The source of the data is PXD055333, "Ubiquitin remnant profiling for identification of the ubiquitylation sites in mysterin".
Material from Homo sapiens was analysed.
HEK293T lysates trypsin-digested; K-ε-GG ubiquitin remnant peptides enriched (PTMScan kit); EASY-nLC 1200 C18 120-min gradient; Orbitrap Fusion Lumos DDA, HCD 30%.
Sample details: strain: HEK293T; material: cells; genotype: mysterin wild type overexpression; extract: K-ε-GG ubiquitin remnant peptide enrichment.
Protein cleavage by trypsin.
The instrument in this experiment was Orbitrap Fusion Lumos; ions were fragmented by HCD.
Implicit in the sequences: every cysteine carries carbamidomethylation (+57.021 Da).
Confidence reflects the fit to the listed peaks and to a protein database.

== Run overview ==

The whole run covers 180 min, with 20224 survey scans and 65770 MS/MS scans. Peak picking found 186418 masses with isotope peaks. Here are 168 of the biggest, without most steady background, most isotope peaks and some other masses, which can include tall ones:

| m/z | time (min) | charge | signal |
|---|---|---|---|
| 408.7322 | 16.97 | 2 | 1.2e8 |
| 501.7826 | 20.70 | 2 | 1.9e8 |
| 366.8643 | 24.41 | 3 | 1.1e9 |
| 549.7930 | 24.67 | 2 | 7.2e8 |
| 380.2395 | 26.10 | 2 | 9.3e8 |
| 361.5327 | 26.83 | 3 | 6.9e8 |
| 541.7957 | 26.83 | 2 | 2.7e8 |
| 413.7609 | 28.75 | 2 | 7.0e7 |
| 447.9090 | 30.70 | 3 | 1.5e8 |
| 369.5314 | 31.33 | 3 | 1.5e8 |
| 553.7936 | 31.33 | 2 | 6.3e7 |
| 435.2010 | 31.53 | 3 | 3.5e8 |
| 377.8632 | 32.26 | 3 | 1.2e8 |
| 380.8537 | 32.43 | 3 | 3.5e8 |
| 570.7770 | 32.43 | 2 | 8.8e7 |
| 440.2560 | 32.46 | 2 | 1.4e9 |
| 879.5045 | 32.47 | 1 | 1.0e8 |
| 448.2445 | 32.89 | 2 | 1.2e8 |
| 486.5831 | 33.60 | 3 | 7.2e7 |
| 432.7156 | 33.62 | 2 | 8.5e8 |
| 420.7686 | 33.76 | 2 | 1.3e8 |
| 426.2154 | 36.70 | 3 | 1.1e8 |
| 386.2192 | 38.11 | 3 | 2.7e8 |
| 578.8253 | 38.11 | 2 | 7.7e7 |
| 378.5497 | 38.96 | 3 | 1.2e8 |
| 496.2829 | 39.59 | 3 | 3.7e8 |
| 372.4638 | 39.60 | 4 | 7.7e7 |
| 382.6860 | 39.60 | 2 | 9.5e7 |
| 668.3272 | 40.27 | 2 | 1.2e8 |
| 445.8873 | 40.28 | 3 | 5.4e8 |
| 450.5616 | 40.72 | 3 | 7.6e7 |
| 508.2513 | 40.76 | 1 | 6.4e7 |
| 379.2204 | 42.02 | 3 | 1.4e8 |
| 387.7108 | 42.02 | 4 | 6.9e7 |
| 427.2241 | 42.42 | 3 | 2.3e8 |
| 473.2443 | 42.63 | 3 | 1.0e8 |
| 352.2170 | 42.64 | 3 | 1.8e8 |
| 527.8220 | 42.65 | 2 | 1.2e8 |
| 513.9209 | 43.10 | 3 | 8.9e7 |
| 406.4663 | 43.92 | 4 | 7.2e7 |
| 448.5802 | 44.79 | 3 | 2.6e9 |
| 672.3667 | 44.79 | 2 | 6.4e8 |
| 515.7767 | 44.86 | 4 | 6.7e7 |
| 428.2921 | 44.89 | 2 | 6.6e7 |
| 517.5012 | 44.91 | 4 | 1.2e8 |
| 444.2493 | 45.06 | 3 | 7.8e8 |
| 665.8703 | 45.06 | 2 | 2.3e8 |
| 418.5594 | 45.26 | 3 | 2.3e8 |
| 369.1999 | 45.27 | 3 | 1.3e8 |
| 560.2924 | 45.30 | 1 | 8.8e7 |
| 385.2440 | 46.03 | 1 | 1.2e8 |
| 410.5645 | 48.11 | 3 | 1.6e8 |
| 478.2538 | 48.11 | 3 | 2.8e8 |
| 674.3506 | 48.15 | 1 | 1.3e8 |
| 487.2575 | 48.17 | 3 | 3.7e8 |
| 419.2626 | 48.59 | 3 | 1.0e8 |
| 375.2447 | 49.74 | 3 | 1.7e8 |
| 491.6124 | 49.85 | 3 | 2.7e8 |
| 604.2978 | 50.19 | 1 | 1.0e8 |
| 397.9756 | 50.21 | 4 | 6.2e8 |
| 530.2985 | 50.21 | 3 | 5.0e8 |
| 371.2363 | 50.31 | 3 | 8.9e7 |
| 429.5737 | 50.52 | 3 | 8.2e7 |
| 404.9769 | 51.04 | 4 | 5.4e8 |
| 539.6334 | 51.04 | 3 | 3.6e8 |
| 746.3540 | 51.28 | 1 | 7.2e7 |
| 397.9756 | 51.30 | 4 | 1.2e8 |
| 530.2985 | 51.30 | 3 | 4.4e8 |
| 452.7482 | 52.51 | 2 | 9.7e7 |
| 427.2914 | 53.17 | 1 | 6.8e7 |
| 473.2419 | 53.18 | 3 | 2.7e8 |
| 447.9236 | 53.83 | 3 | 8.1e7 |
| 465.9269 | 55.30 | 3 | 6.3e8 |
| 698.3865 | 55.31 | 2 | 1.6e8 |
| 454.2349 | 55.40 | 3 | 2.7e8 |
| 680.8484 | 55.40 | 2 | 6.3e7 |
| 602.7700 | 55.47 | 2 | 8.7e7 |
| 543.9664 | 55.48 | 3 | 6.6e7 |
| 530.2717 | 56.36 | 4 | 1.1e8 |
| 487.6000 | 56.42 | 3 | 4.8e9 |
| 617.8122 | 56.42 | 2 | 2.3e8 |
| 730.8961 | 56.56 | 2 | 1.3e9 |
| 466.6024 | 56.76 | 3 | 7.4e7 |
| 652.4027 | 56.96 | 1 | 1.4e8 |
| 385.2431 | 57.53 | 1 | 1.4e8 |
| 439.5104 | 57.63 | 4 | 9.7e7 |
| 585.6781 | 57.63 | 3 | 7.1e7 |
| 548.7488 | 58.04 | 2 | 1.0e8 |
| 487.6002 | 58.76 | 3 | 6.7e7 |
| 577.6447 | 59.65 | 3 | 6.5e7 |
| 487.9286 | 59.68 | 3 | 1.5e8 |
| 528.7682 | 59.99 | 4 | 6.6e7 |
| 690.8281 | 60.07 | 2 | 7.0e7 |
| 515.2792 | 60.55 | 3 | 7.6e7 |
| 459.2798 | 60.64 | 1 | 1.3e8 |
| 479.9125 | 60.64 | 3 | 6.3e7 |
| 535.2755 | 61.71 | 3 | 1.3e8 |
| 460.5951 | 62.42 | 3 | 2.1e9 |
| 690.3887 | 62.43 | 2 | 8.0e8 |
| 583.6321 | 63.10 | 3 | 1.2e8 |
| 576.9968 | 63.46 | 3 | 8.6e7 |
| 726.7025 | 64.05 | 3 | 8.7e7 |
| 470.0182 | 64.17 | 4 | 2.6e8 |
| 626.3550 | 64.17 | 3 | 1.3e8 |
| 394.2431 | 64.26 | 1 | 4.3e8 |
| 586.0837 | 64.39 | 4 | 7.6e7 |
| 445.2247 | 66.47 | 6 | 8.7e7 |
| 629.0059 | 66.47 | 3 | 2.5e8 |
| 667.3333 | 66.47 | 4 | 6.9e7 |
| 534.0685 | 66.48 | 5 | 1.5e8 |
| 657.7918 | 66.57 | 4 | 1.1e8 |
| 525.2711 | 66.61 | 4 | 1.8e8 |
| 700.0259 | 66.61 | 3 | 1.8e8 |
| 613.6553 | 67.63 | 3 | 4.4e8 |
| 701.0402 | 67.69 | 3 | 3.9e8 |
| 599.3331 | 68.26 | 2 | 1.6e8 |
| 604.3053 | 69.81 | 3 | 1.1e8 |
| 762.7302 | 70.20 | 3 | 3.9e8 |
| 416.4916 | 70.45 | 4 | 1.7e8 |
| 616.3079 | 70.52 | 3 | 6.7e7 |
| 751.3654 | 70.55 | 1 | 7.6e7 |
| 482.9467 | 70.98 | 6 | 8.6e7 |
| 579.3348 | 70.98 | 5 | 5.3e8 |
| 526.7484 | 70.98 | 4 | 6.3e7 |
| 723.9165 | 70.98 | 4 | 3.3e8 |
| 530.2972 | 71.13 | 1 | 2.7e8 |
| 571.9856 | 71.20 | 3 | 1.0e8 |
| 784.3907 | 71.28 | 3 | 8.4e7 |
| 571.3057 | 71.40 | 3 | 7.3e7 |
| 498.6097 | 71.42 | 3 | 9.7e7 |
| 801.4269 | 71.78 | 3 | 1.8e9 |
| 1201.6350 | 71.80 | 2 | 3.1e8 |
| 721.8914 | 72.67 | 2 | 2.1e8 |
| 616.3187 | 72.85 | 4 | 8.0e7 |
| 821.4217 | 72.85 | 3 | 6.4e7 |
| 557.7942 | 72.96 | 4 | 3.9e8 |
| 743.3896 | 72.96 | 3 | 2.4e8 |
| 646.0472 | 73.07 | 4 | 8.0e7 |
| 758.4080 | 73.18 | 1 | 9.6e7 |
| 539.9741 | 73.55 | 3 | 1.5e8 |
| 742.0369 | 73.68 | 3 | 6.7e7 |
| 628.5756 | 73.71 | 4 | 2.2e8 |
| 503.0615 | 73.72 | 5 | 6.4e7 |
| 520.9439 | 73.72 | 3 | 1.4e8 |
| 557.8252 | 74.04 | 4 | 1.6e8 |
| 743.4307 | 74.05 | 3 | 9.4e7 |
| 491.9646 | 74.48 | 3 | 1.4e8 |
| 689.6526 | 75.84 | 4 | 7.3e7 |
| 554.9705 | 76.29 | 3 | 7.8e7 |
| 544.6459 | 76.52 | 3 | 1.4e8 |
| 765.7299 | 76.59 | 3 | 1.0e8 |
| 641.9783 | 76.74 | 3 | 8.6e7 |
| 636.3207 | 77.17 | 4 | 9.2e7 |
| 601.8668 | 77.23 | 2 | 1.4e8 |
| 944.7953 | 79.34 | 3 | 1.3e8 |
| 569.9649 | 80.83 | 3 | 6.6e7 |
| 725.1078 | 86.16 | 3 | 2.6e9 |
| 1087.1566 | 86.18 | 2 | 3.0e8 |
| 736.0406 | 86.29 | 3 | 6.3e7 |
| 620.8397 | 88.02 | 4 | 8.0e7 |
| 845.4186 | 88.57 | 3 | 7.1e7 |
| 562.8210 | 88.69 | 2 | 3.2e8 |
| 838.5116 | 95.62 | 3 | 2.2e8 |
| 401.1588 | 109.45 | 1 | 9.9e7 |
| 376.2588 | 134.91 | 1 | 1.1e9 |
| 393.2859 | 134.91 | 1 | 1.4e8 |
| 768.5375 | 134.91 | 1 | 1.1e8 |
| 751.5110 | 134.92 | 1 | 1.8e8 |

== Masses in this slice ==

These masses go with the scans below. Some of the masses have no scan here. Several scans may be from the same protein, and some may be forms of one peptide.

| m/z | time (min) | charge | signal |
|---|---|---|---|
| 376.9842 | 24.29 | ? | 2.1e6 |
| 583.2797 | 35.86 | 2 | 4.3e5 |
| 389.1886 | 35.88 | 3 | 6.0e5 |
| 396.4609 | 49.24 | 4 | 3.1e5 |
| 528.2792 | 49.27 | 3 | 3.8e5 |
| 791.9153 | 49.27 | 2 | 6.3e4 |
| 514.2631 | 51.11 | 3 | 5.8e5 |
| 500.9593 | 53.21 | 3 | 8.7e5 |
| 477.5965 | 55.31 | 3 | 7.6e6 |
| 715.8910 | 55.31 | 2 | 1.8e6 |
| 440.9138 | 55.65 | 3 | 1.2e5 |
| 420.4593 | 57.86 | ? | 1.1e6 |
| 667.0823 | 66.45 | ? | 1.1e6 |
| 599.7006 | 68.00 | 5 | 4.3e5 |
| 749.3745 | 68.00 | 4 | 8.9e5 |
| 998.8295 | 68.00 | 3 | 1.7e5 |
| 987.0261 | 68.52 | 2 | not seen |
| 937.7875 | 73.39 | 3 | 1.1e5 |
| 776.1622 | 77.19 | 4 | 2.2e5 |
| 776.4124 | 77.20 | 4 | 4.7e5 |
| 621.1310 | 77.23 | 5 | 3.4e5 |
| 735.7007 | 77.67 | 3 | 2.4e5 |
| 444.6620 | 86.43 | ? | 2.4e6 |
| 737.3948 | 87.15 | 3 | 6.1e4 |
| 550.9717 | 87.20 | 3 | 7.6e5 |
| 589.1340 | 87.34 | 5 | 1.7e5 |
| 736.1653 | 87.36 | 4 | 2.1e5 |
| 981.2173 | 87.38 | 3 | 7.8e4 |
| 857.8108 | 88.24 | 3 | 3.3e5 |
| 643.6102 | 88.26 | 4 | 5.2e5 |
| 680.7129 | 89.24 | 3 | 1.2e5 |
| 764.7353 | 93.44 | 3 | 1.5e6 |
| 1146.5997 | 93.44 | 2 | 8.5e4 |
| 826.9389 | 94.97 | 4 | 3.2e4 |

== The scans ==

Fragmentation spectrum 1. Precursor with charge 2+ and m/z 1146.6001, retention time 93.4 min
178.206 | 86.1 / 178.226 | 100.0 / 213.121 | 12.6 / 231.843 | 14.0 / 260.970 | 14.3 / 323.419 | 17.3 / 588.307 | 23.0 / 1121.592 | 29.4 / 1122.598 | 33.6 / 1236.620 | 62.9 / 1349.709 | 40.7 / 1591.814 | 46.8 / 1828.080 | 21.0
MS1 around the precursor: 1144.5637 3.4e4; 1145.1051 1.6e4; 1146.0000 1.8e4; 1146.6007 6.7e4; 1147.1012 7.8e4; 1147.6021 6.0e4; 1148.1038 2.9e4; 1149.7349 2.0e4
Peaks accounted for: 1236.620 [y10], 1591.814 [y13], 1349.709 [y11], 1122.598 [y9 isotope], 1121.592 [y9], 588.307 [b5]
Top hit: TMLELLNQLDGFEATK[+114.0429]NIK 85%; or TMLELLNQLDGFEATKNIK[+114.0429] 5%

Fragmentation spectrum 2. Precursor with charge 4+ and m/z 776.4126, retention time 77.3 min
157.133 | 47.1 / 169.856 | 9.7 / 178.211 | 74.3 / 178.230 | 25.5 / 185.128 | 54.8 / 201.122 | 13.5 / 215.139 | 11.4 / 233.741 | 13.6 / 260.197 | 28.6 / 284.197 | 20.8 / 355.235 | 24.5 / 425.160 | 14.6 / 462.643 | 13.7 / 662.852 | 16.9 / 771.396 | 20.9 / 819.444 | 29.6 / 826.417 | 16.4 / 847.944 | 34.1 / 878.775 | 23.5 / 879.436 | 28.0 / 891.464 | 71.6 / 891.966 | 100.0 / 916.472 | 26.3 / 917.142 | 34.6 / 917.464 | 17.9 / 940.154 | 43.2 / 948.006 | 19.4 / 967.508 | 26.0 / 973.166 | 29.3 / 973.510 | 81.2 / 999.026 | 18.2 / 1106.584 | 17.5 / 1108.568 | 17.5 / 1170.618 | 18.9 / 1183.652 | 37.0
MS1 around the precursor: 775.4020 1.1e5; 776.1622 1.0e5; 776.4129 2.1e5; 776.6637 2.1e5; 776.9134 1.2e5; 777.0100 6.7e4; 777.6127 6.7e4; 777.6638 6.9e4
Peaks accounted for: 891.966 [y15 2+ isotope], 891.464 [y15 2+], 185.128 [b2], 157.133 [a2], 940.154 [y25 3+], 847.944 [y14 2+], 819.444 [y13 2+], 973.166 [y26 3+], 260.197 [y2], 916.472 [y24 3+], 355.235 [b4], 878.775 [y23 3+], 284.197 [b3], 948.006 [y16 2+], 1106.584 [b11], 201.122 [internal LS], 215.139 [internal TL]
Top hit: ALVAIGTHDLDTLSGPFTYTAK[+114.0429]RPSDIK isolated at M+1 90%

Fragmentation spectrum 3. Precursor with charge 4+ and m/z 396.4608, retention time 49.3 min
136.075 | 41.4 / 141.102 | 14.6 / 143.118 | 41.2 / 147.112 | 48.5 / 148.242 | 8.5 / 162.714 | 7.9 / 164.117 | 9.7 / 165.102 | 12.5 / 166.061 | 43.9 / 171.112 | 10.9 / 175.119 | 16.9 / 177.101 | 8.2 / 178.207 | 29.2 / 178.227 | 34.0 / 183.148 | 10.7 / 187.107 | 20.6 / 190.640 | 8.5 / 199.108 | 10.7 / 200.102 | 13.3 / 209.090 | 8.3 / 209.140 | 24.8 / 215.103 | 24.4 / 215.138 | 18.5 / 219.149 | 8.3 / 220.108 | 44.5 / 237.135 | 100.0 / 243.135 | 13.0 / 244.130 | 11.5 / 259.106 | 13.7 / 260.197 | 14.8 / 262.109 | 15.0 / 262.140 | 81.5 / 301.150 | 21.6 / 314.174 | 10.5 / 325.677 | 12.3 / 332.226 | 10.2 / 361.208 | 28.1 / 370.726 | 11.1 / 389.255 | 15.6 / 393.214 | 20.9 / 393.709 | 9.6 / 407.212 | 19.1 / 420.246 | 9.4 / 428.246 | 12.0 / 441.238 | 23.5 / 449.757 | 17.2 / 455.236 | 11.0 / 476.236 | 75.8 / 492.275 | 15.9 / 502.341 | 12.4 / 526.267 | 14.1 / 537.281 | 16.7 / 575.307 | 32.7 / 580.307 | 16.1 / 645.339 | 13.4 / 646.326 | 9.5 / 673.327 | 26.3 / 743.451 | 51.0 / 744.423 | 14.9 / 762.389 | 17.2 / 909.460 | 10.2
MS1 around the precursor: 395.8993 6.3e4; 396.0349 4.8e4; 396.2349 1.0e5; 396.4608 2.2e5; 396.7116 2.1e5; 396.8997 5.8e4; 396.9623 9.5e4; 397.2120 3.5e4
Peaks accounted for: 237.135 [b2], 262.140 [y2], 476.236 [y4], 147.112 [y1], 575.307 [y5], 361.208 [y3], 673.327 [internal PEGK[+114.0429]F], 209.140 [a2], 441.238 [b11 3+], 762.389 [b6], 244.130 [y2-H2O], 455.236 [b7 2+], 909.460 [b7]
Top hit: VHPEGK[+114.0429]FVVDVDK 99%

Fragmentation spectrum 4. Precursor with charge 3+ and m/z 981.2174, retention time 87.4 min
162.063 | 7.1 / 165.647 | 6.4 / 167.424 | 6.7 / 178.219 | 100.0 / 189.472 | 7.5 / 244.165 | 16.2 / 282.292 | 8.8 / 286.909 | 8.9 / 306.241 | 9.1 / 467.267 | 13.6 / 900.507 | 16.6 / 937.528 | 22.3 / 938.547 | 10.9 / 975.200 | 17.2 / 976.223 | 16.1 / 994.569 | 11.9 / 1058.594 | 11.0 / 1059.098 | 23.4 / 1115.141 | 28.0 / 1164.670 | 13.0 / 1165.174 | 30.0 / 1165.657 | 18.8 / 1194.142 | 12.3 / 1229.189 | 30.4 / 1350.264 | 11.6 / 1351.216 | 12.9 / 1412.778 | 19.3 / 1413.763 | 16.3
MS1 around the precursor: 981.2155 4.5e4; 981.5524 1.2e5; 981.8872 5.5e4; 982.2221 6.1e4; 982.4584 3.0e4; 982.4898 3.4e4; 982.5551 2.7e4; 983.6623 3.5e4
Peaks accounted for: 1229.189 [y22 2+], 1165.174 [y21 2+ isotope], 1115.141 [y20 2+], 1059.098 [y19 2+ isotope], 937.528 [y17 2+], 1412.778 [y13], 1165.657 [b9], 900.507 [y23 3+], 244.165 [y2], 467.267 [b3-H2O], 1164.670 [y21 2+], 1350.264 [y23 2+], 1058.594 [y19 2+]
Top hit: EIK[+114.0429]EVIELPVKHPELFEALGIAQPK 90%

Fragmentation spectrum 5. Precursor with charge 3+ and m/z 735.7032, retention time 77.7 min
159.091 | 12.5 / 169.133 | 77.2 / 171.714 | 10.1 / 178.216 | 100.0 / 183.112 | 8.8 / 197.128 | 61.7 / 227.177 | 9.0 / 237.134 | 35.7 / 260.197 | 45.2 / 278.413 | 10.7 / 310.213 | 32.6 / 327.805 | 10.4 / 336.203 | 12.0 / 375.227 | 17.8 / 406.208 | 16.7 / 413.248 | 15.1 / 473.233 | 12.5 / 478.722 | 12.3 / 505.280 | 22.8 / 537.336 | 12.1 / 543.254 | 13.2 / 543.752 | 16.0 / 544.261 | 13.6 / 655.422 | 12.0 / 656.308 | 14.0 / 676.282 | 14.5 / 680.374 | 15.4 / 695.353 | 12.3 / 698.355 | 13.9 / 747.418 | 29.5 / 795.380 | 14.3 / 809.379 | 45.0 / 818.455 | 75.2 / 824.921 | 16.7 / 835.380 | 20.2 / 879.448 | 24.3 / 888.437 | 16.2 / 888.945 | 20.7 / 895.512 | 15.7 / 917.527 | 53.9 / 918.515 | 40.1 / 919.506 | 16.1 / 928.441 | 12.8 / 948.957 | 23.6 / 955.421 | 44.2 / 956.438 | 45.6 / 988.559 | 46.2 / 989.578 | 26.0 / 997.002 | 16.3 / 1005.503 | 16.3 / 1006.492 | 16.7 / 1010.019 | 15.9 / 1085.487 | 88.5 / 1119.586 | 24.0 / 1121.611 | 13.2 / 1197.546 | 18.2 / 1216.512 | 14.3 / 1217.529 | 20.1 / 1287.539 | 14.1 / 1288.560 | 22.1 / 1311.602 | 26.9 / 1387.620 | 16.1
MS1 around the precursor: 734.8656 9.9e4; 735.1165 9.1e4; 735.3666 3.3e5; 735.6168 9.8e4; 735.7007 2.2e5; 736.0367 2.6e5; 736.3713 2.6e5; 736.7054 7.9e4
Peaks accounted for: 1085.487 [b9], 818.455 [y6], 917.527 [y7], 988.559 [y8], 956.438 [b8], 809.379 [b7], 237.134 [b2], 747.418 [y5], 1119.586 [y9], 505.280 [y4], 406.208 [y3], 543.752 [b9 2+ isotope], 413.248 [internal VAK[+114.0429]], 1216.512 [b10], 698.355 [y11 2+], 543.254 [b9 2+], 478.722 [b8 2+], 336.203 [b3]
Top hit: VHVTQEDFEMAVAK[+114.0429]VMQK isolated at M+1 99%

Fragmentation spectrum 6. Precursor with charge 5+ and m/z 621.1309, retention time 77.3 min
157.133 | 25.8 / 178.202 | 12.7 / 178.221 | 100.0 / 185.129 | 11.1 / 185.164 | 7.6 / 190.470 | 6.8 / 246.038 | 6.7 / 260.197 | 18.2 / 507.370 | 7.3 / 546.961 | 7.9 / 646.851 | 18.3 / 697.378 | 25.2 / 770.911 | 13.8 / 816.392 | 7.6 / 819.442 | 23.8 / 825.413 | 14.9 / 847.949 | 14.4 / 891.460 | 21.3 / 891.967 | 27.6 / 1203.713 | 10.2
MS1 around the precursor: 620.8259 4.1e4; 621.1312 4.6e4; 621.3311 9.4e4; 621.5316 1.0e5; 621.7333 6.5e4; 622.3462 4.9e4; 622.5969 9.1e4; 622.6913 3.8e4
Peaks accounted for: 891.967 [y15 2+ isotope], 157.133 [a2], 697.378 [y11 2+], 819.442 [y13 2+], 891.460 [y15 2+], 646.851 [y10 2+], 260.197 [y2], 847.949 [y14 2+], 770.911 [y12 2+], 185.129 [b2]
Top hit: ALVAIGTHDLDTLSGPFTYTAK[+114.0429]RPSDIK 85%; or ALVAIGTHDLDTLSGPFTYTAKRPSDIK[+114.0429] 5%

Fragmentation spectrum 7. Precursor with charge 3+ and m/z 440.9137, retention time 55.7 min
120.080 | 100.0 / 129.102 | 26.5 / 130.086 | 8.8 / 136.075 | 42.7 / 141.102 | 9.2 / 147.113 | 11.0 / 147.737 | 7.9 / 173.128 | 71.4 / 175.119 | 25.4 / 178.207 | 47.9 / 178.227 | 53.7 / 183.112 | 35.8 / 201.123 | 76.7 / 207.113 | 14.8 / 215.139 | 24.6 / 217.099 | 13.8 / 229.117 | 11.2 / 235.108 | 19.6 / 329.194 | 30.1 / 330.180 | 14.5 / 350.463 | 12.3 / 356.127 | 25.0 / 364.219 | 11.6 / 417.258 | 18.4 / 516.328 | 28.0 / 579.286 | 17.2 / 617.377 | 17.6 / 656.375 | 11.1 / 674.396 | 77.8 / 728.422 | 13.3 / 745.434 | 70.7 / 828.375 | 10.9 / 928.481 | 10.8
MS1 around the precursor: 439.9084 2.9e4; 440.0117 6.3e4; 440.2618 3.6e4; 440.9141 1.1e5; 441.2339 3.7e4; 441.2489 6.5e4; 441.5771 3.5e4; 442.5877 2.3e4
Peaks accounted for: 120.080 [immonium F], 674.396 [y5], 201.123 [a2], 745.434 [y6], 329.194 [y5-NH3 2+], 516.328 [y3], 175.119 [y1], 235.108 [internal FS], 417.258 [y2], 617.377 [y4], 207.113 [internal FS-CO], 217.099 [internal FS-H2O], 364.219 [y6-H2O 2+], 229.117 [b2], 656.375 [y5-H2O]
Top hit: EVFSIAGTVK[+114.0429]R 99%

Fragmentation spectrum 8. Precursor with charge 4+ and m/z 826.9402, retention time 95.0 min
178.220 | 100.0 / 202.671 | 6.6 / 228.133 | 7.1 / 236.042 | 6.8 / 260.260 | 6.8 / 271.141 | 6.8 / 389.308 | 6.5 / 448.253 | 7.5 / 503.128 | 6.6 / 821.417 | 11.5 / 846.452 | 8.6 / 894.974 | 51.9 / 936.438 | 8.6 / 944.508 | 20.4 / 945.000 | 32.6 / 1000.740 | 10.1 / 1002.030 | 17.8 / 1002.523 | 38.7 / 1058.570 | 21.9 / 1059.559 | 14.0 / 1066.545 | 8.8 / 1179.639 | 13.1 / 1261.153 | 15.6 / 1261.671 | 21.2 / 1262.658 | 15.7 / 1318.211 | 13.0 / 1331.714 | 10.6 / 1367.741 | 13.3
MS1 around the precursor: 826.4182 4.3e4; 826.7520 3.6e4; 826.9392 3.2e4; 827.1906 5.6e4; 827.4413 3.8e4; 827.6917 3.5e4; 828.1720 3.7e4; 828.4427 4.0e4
Peaks accounted for: 894.974 [y15 2+], 1002.523 [y17 2+ isotope], 1058.570 [y18 2+], 944.508 [y16 2+], 1002.030 [y17 2+], 1261.153 [y20 2+], 1059.559 [b19 2+], 1179.639 [y19 2+], 846.452 [y7], 271.141 [b4]
Top hit: AAGASDVVLYK[+114.0429]IDVPANRYDLLCLEGLVR 90%

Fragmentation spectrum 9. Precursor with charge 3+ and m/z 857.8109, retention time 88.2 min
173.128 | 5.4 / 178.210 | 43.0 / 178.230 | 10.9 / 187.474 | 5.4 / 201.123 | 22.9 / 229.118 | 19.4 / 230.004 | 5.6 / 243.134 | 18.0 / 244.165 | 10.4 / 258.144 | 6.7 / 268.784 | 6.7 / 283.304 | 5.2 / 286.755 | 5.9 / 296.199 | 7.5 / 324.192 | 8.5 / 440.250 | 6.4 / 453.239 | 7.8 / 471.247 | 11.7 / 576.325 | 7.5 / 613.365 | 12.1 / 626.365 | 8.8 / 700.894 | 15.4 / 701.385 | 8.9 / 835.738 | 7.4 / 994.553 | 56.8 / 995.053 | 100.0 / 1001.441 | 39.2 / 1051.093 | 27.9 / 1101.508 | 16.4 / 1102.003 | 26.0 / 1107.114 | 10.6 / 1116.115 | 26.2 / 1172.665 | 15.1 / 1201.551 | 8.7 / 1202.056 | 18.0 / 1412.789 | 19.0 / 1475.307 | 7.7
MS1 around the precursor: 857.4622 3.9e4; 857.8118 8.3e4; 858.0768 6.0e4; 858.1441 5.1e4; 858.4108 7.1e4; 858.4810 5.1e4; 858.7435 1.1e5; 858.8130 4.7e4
Peaks accounted for: 995.053 [y17 2+ isotope], 994.553 [y17 2+], 1051.093 [y18 2+], 201.123 [a2], 229.118 [b2], 1412.789 [y13], 613.365 [y6], 471.247 [b4], 1107.114 [y19-NH3 2+], 244.165 [y2], 324.192 [b3-H2O], 453.239 [b4-H2O], 576.325 [internal PVK[+114.0429]H]
Top hit: EVIELPVK[+114.0429]HPELFEALGIAQPK 90%

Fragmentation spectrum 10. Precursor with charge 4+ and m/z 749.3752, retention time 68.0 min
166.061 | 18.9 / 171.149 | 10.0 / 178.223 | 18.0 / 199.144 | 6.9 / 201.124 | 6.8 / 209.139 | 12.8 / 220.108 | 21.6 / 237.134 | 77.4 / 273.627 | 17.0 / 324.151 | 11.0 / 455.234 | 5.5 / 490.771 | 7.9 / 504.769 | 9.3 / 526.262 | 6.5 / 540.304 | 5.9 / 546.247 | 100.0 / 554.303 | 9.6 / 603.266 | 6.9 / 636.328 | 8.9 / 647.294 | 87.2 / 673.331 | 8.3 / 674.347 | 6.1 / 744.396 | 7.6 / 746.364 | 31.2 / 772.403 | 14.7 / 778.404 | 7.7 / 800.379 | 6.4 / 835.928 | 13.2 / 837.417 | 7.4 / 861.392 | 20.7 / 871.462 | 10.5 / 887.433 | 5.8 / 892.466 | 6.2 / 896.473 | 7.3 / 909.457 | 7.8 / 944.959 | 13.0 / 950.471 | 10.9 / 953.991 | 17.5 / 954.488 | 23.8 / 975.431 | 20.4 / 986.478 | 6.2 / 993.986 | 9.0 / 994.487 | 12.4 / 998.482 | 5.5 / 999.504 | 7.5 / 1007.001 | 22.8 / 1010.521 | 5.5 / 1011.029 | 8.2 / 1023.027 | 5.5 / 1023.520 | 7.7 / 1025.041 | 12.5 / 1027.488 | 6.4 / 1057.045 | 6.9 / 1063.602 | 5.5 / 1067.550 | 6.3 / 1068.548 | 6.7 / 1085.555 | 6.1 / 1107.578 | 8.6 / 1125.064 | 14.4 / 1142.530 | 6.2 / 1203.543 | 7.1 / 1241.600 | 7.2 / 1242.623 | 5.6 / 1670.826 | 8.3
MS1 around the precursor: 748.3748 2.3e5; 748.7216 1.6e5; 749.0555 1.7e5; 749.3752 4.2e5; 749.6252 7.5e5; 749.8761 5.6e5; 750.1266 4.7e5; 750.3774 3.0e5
Relative to scan 3, the neutral mass is about 1411.66 Da heavier. Shared peaks include scan 3's b2, b7 and b7 2+.
Peaks accounted for: 546.247 [y4], 647.294 [y5], 237.134 [b2], 746.364 [y6], 954.488 [b16 2+ isotope], 861.392 [y7], 975.431 [y8], 953.991 [b16 2+], 273.627 [y4 2+], 772.403 [internal PEGK[+114.0429]FV], 1125.064 [b19 2+], 209.139 [a2], 994.487 [y17 2+ isotope], 324.151 [y5 2+], 171.149 [internal VV-CO], 554.303 [b9 2+], 504.769 [b8 2+], 993.986 [y17 2+], 636.328 [b16 3+], 673.331 [internal PEGK[+114.0429]F], 1011.029 [b17 2+ isotope], 909.457 [b7], 896.473 [b15 2+], 1203.543 [y10], 199.144 [internal VV], 201.124 [internal VT], 526.262 [internal PEGK[+114.0429]], 1067.550 [b18 2+], 455.234 [b7 2+], 1010.521 [b17 2+]
Top hit: VHPEGK[+114.0429]FVVDVDKNIDINDVTPNCR 99%

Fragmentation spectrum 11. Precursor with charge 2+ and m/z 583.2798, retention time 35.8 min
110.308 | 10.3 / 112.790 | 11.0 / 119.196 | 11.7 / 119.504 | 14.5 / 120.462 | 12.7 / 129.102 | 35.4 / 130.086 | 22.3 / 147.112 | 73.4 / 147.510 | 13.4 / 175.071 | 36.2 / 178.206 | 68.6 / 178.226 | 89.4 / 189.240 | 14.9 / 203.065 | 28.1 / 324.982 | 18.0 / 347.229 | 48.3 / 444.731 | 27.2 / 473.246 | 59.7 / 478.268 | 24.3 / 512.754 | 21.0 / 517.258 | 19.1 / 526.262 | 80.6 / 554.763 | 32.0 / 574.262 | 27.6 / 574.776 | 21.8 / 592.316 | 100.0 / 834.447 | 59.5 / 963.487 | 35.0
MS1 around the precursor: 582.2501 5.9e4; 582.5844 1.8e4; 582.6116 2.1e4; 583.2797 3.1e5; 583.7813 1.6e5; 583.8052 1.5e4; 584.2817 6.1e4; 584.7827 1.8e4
Peaks accounted for: 592.316 [y5], 147.112 [y1], 473.246 [y7-H2O 2+], 834.447 [y6], 347.229 [y3], 175.071 [a2], 129.102 [y1-H2O], 963.487 [y7], 203.065 [b2], 478.268 [y4], 130.086 [y1-NH3], 517.258 [y8-NH3 2+]
Top hit: DSEK[+114.0429]NMSIK 99%

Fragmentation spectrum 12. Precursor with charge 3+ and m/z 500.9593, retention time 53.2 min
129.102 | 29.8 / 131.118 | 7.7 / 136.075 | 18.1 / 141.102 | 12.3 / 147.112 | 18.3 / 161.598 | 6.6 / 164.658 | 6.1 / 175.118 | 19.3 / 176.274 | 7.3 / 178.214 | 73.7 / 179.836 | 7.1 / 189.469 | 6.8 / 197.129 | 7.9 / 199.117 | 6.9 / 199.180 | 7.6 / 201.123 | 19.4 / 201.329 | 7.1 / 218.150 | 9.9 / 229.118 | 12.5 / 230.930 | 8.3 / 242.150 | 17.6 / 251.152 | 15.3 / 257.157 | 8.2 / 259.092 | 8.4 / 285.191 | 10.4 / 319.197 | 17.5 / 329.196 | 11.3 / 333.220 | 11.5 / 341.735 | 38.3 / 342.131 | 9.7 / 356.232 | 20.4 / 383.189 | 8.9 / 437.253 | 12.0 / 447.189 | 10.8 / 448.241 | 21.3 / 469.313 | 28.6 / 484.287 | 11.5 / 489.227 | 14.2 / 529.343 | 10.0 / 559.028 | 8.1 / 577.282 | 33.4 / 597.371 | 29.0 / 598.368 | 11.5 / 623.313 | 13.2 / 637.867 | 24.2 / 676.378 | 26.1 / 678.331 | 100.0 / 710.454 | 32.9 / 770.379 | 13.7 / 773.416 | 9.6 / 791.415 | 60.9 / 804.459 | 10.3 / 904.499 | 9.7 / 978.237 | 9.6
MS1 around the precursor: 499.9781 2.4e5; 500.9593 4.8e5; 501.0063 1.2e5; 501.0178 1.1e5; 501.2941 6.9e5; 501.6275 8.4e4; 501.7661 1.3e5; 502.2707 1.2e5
Peaks accounted for: 678.331 [y6], 791.415 [y7], 577.282 [y5], 710.454 [b5], 129.102 [y1-H2O], 597.371 [b4], 469.313 [internal K[+114.0429]LI], 448.241 [y4], 356.232 [internal K[+114.0429]L], 201.123 [y2-NH3], 147.112 [y1], 242.150 [b2], 319.197 [y3], 484.287 [b3], 218.150 [y2], 904.499 [y8], 259.092 [internal EE]
Top hit: IQK[+114.0429]LIITEETAK 99%

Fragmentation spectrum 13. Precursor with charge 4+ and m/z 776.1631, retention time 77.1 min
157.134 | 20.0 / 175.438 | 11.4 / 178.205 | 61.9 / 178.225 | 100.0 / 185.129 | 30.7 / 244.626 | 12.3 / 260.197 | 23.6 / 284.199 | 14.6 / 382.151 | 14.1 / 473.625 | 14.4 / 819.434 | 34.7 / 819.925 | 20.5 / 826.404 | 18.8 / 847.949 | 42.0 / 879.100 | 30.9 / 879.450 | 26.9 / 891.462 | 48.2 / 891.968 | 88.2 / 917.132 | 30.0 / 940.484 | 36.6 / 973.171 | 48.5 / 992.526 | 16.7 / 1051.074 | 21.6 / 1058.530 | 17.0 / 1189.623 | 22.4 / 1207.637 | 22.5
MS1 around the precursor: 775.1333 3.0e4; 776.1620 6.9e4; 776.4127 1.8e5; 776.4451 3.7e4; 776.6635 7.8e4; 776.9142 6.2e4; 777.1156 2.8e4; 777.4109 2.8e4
The same neutral mass as scan 6, in a different charge state and at about the same time. Shared peaks include that scan's b2, y2, y13 2+, y14 2+ and y15 2+.
Peaks accounted for: 891.968 [y15 2+ isotope], 973.171 [y26 3+], 891.462 [y15 2+], 847.949 [y14 2+], 819.434 [y13 2+], 185.129 [b2], 260.197 [y2], 1207.637 [b12], 1189.623 [b12-H2O], 157.134 [a2], 284.199 [b3]
Top hit: ALVAIGTHDLDTLSGPFTYTAK[+114.0429]RPSDIK 90%

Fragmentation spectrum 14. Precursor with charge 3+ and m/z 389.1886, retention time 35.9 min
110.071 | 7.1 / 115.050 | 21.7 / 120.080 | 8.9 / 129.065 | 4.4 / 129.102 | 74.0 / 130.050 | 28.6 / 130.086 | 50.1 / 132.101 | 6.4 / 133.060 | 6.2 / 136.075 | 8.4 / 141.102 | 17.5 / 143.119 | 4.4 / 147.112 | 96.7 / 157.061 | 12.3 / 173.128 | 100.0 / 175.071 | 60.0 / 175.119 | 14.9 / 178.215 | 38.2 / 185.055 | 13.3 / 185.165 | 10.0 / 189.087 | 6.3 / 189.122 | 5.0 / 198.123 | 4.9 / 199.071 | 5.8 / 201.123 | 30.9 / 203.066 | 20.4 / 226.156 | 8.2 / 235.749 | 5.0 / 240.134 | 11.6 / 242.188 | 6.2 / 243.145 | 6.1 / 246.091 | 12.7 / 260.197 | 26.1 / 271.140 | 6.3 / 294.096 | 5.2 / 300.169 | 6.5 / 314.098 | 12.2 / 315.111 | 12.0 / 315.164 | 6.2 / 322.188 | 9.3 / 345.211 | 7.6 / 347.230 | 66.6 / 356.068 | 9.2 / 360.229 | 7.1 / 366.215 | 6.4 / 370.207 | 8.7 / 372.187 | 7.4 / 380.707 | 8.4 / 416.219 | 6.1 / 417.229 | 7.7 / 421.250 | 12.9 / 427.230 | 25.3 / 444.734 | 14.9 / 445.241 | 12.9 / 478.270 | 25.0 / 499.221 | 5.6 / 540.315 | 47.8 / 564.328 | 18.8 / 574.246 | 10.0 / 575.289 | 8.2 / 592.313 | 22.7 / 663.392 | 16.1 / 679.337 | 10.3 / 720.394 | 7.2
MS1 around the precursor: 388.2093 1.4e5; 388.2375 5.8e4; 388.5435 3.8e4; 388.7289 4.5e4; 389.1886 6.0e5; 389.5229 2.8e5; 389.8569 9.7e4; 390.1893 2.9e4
The same neutral mass as scan 11, in a different charge state and at about the same time. The peaks in common include scan 11's b2, y1, y3, y4 and y5.
Peaks accounted for: 147.112 [y1], 129.102 [y1-H2O], 347.230 [y3], 175.071 [a2], 130.086 [y1-NH3], 260.197 [y2], 478.270 [y4], 592.313 [y5], 203.066 [b2], 185.055 [b2-H2O], 314.098 [b3-H2O], 574.246 [b4], 575.289 [y5-NH3], 242.188 [y2-H2O]
Top hit: DSEK[+114.0429]NMSIK 99%

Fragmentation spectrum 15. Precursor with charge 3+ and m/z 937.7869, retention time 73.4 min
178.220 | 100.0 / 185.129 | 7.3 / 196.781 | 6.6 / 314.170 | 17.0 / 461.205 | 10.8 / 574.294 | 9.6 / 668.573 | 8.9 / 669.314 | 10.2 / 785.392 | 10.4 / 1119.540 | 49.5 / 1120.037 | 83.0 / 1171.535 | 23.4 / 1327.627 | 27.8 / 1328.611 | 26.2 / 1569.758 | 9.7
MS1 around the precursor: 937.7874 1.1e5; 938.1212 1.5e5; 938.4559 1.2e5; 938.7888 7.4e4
Peaks accounted for: 1120.037 [y21 2+ isotope], 1119.540 [y21 2+], 1327.627 [y12], 1171.535 [y10], 314.170 [b3], 785.392 [y13 2+], 1569.758 [y13], 574.294 [b5], 185.129 [b2]
Top hit: IAELM[+15.9949]PGASGAEVK[+114.0429]GVCTEAGMYALR 60%

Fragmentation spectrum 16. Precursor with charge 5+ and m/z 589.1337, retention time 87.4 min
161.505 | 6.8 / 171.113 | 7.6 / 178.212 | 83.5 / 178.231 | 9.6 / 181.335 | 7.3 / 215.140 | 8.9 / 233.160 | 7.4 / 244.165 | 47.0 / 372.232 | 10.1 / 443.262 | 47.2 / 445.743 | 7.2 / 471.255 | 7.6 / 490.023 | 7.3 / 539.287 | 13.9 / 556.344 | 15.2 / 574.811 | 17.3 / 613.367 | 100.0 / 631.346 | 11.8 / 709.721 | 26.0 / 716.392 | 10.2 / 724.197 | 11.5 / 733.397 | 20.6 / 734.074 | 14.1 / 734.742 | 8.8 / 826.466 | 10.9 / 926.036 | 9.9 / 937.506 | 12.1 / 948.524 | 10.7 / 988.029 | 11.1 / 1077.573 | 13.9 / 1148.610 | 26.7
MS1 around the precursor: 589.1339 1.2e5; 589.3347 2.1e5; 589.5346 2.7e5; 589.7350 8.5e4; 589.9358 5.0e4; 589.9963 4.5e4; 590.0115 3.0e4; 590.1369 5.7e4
Peaks accounted for: 613.367 [y6], 443.262 [y4], 244.165 [y2], 1148.610 [b9-NH3], 574.811 [b9-NH3 2+], 556.344 [y5], 937.506 [b7-H2O], 826.466 [b6], 215.140 [a2], 171.113 [internal LG], 471.255 [internal K[+114.0429]EV]
Top hit: EIK[+114.0429]EVIELPVKHPELFEALGIAQPK 60%

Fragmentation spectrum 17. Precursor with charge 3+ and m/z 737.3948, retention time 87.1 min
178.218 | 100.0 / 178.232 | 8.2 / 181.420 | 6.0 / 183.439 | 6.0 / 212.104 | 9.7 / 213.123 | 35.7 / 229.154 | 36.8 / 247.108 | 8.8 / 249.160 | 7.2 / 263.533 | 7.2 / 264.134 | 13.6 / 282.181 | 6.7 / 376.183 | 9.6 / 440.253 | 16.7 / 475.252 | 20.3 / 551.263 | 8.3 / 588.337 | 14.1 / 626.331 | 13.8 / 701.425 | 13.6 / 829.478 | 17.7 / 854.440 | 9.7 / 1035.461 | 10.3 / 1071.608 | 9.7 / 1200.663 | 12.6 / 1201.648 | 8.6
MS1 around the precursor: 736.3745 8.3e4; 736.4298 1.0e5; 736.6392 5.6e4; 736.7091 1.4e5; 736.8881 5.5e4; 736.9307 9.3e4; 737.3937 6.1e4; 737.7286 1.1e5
Peaks accounted for: 475.252 [y4], 829.478 [y7], 588.337 [y5], 264.134 [a2], 701.425 [y6], 1200.663 [y10], 1071.608 [y9], 376.183 [y3]
Top hit: QYYLSK[+114.0429]IEELQLIVNDK 90%

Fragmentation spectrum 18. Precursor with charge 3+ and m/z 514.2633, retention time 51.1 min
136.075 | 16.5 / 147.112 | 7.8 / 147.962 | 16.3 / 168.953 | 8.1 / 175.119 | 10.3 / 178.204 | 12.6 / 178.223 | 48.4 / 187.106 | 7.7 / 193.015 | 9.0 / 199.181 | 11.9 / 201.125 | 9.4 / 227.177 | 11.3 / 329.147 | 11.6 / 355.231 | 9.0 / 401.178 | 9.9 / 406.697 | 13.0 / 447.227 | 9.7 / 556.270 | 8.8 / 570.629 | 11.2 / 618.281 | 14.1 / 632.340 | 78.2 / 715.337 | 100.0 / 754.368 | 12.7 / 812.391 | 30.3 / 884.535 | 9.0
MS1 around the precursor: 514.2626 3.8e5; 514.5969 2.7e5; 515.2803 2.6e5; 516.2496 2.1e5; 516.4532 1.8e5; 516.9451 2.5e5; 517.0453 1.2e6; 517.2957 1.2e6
Peaks accounted for: 715.337 [y6], 632.340 [b4], 812.391 [y7], 618.281 [y5], 406.697 [y7 2+], 175.119 [y1]
Top hit: K[+114.0429]IEFPPPNEEAR 90%

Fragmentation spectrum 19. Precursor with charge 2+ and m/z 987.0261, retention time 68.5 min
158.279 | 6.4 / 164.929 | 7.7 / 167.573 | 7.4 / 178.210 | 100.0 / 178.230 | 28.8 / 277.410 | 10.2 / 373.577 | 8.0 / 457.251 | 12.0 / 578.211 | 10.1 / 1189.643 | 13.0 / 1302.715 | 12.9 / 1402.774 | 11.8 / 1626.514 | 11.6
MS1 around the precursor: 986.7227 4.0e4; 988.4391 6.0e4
Peaks accounted for: 1189.643 [b11], 1302.715 [b12], 457.251 [y4]
Top hit: AAGASDVVLYK[+114.0429]IDVPANR 60%

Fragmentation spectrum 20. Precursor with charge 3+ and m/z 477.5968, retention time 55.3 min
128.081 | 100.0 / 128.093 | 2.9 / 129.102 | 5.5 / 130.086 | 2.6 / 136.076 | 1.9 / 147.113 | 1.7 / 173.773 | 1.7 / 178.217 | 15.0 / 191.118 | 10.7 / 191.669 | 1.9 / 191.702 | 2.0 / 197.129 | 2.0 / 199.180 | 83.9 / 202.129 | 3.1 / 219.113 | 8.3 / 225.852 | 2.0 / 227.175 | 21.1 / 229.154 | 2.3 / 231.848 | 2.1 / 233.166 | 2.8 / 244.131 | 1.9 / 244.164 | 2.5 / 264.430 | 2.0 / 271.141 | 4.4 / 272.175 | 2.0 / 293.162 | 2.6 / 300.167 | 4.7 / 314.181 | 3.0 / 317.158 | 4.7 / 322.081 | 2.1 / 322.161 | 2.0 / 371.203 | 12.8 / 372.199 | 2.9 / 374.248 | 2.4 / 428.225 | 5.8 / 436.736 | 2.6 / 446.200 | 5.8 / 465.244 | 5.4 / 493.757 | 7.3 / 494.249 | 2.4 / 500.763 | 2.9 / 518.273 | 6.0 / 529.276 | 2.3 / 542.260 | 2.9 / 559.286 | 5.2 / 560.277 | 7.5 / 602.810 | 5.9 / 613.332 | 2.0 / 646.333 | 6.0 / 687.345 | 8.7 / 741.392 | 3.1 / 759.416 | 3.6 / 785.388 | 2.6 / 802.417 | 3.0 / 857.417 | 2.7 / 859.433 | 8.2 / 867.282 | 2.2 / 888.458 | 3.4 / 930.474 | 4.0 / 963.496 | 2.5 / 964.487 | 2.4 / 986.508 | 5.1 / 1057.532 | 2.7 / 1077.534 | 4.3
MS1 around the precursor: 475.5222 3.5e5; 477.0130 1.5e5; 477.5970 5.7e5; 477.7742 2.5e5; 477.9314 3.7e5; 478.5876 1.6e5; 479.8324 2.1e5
Peaks accounted for: 371.203 [b3], 129.102 [y1-H2O], 857.417 [b7], 1057.532 [b9], 130.086 [y1-NH3], 244.164 [y4 2+], 529.276 [b9 2+], 244.131 [y2-NH3], 147.113 [y1]
Top hit: NKQWGKDSLLNK 90%

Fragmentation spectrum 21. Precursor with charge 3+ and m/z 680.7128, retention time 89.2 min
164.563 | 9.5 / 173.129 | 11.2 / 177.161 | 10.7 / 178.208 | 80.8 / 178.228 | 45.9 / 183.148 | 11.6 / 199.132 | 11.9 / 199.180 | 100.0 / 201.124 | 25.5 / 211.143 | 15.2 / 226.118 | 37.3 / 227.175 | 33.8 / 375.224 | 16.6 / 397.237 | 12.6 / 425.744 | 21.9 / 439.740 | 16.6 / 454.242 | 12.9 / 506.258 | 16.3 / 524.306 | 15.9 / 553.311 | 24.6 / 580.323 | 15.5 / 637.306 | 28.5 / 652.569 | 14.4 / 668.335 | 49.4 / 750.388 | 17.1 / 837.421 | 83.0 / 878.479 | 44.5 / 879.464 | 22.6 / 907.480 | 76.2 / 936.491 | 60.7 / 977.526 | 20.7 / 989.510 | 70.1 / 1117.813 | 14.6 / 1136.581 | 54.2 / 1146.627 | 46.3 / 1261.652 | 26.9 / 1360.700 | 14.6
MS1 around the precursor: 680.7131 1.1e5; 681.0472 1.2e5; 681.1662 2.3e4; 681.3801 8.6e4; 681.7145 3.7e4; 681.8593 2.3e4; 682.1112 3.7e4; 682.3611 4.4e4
Peaks accounted for: 199.180 [a2], 837.421 [y7], 907.480 [y15 2+], 936.491 [y8], 668.335 [internal PNK[+114.0429]VD], 1146.627 [y10], 227.175 [b2], 637.306 [y5], 1261.652 [y11], 201.124 [internal SL], 553.311 [internal PNK[+114.0429]V], 750.388 [y6], 375.224 [y3], 211.143 [internal LP], 454.242 [internal PNK[+114.0429]], 183.148 [internal LP-CO], 173.129 [internal SL-CO]
Top hit: ILPNK[+114.0429]VDPLVSLMMVEK 99%

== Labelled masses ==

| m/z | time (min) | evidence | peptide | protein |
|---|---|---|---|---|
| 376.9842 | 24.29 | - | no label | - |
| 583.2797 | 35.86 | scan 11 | DSEK[+114.0429]NMSIK | PSMC5 |
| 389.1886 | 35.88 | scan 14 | DSEK[+114.0429]NMSIK | PSMC5 |
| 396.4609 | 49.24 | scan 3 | VHPEGK[+114.0429]FVVDVDK | PSMC5 |
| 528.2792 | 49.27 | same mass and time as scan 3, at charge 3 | VHPEGK[+114.0429]FVVDVDK | PSMC5 |
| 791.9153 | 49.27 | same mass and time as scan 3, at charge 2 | VHPEGK[+114.0429]FVVDVDK | PSMC5 |
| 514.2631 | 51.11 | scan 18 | K[+114.0429]IEFPPPNEEAR | PSMC5 |
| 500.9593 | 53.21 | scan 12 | IQK[+114.0429]LIITEETAK | FARSB |
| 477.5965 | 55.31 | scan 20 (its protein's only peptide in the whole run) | NKQWGKDSLLNK | LINE-1 retrotransposable element ORF2 protein (O00370) (rests on one peptide) |
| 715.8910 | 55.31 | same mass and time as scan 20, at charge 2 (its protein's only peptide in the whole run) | NKQWGKDSLLNK | LINE-1 retrotransposable element ORF2 protein (O00370) (rests on one peptide) |
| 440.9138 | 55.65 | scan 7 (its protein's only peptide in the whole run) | EVFSIAGTVK[+114.0429]R | MYEF2 (rests on one peptide) |
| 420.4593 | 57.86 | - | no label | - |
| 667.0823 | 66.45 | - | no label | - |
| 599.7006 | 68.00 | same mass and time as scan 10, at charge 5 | VHPEGK[+114.0429]FVVDVDKNIDINDVTPNCR | PSMC5 |
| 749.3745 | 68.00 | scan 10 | VHPEGK[+114.0429]FVVDVDKNIDINDVTPNCR | PSMC5 |
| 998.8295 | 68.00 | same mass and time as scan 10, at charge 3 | VHPEGK[+114.0429]FVVDVDKNIDINDVTPNCR | PSMC5 |
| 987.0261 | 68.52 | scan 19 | AAGASDVVLYK[+114.0429]IDVPANR (uncertain) | FARSB, if the peptide is right |
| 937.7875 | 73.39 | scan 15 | IAELM[+15.9949]PGASGAEVK[+114.0429]GVCTEAGMYALR (uncertain) | PSMC5, if the peptide is right |
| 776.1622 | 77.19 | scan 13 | ALVAIGTHDLDTLSGPFTYTAK[+114.0429]RPSDIK | FARSB |
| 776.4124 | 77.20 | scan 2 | ALVAIGTHDLDTLSGPFTYTAK[+114.0429]RPSDIK isolated at M+1 | FARSB |
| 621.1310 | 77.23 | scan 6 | ALVAIGTHDLDTLSGPFTYTAK[+114.0429]RPSDIK (site uncertain) | FARSB |
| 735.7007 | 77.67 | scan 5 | VHVTQEDFEMAVAK[+114.0429]VMQK isolated at M+1 | PSMC5 |
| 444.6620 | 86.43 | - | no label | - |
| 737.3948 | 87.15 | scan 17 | QYYLSK[+114.0429]IEELQLIVNDK | PSMC5 |
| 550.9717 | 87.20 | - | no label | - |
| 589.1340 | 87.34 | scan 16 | EIK[+114.0429]EVIELPVKHPELFEALGIAQPK (uncertain) | PSMC5, if the peptide is right |
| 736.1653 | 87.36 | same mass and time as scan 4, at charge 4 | EIK[+114.0429]EVIELPVKHPELFEALGIAQPK | PSMC5 |
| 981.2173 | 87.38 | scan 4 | EIK[+114.0429]EVIELPVKHPELFEALGIAQPK | PSMC5 |
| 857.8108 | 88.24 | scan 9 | EVIELPVK[+114.0429]HPELFEALGIAQPK | PSMC5 |
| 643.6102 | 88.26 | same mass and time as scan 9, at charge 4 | EVIELPVK[+114.0429]HPELFEALGIAQPK | PSMC5 |
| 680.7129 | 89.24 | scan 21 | ILPNK[+114.0429]VDPLVSLMMVEK | PSMC5 |
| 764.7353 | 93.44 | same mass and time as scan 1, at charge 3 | TMLELLNQLDGFEATK[+114.0429]NIK (site uncertain) | PSMC5 |
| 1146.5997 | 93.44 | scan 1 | TMLELLNQLDGFEATK[+114.0429]NIK (site uncertain) | PSMC5 |
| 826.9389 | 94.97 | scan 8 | AAGASDVVLYK[+114.0429]IDVPANRYDLLCLEGLVR | FARSB |

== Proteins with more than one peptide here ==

- Scans 1, 3, 4, 5, 9, 10, 11, 14, 17, 18 and 21: 10 peptides of 26S proteasome regulatory subunit 8 (PSMC5, P62195). These scans cover residues 22-38, 89-113, 126-142, 160-184, 272-290, 314-325 and 376-402 of its 406 residues. Scans 15 and 16 may belong here too.
- Scans 2, 6, 8, 12 and 13: 3 peptides of Phenylalanine--tRNA ligase beta subunit (FARSB, Q9NSD9). These scans cover residues 54-82, 105-116 and 155-182 of its 589 residues. Scan 19 may belong here too.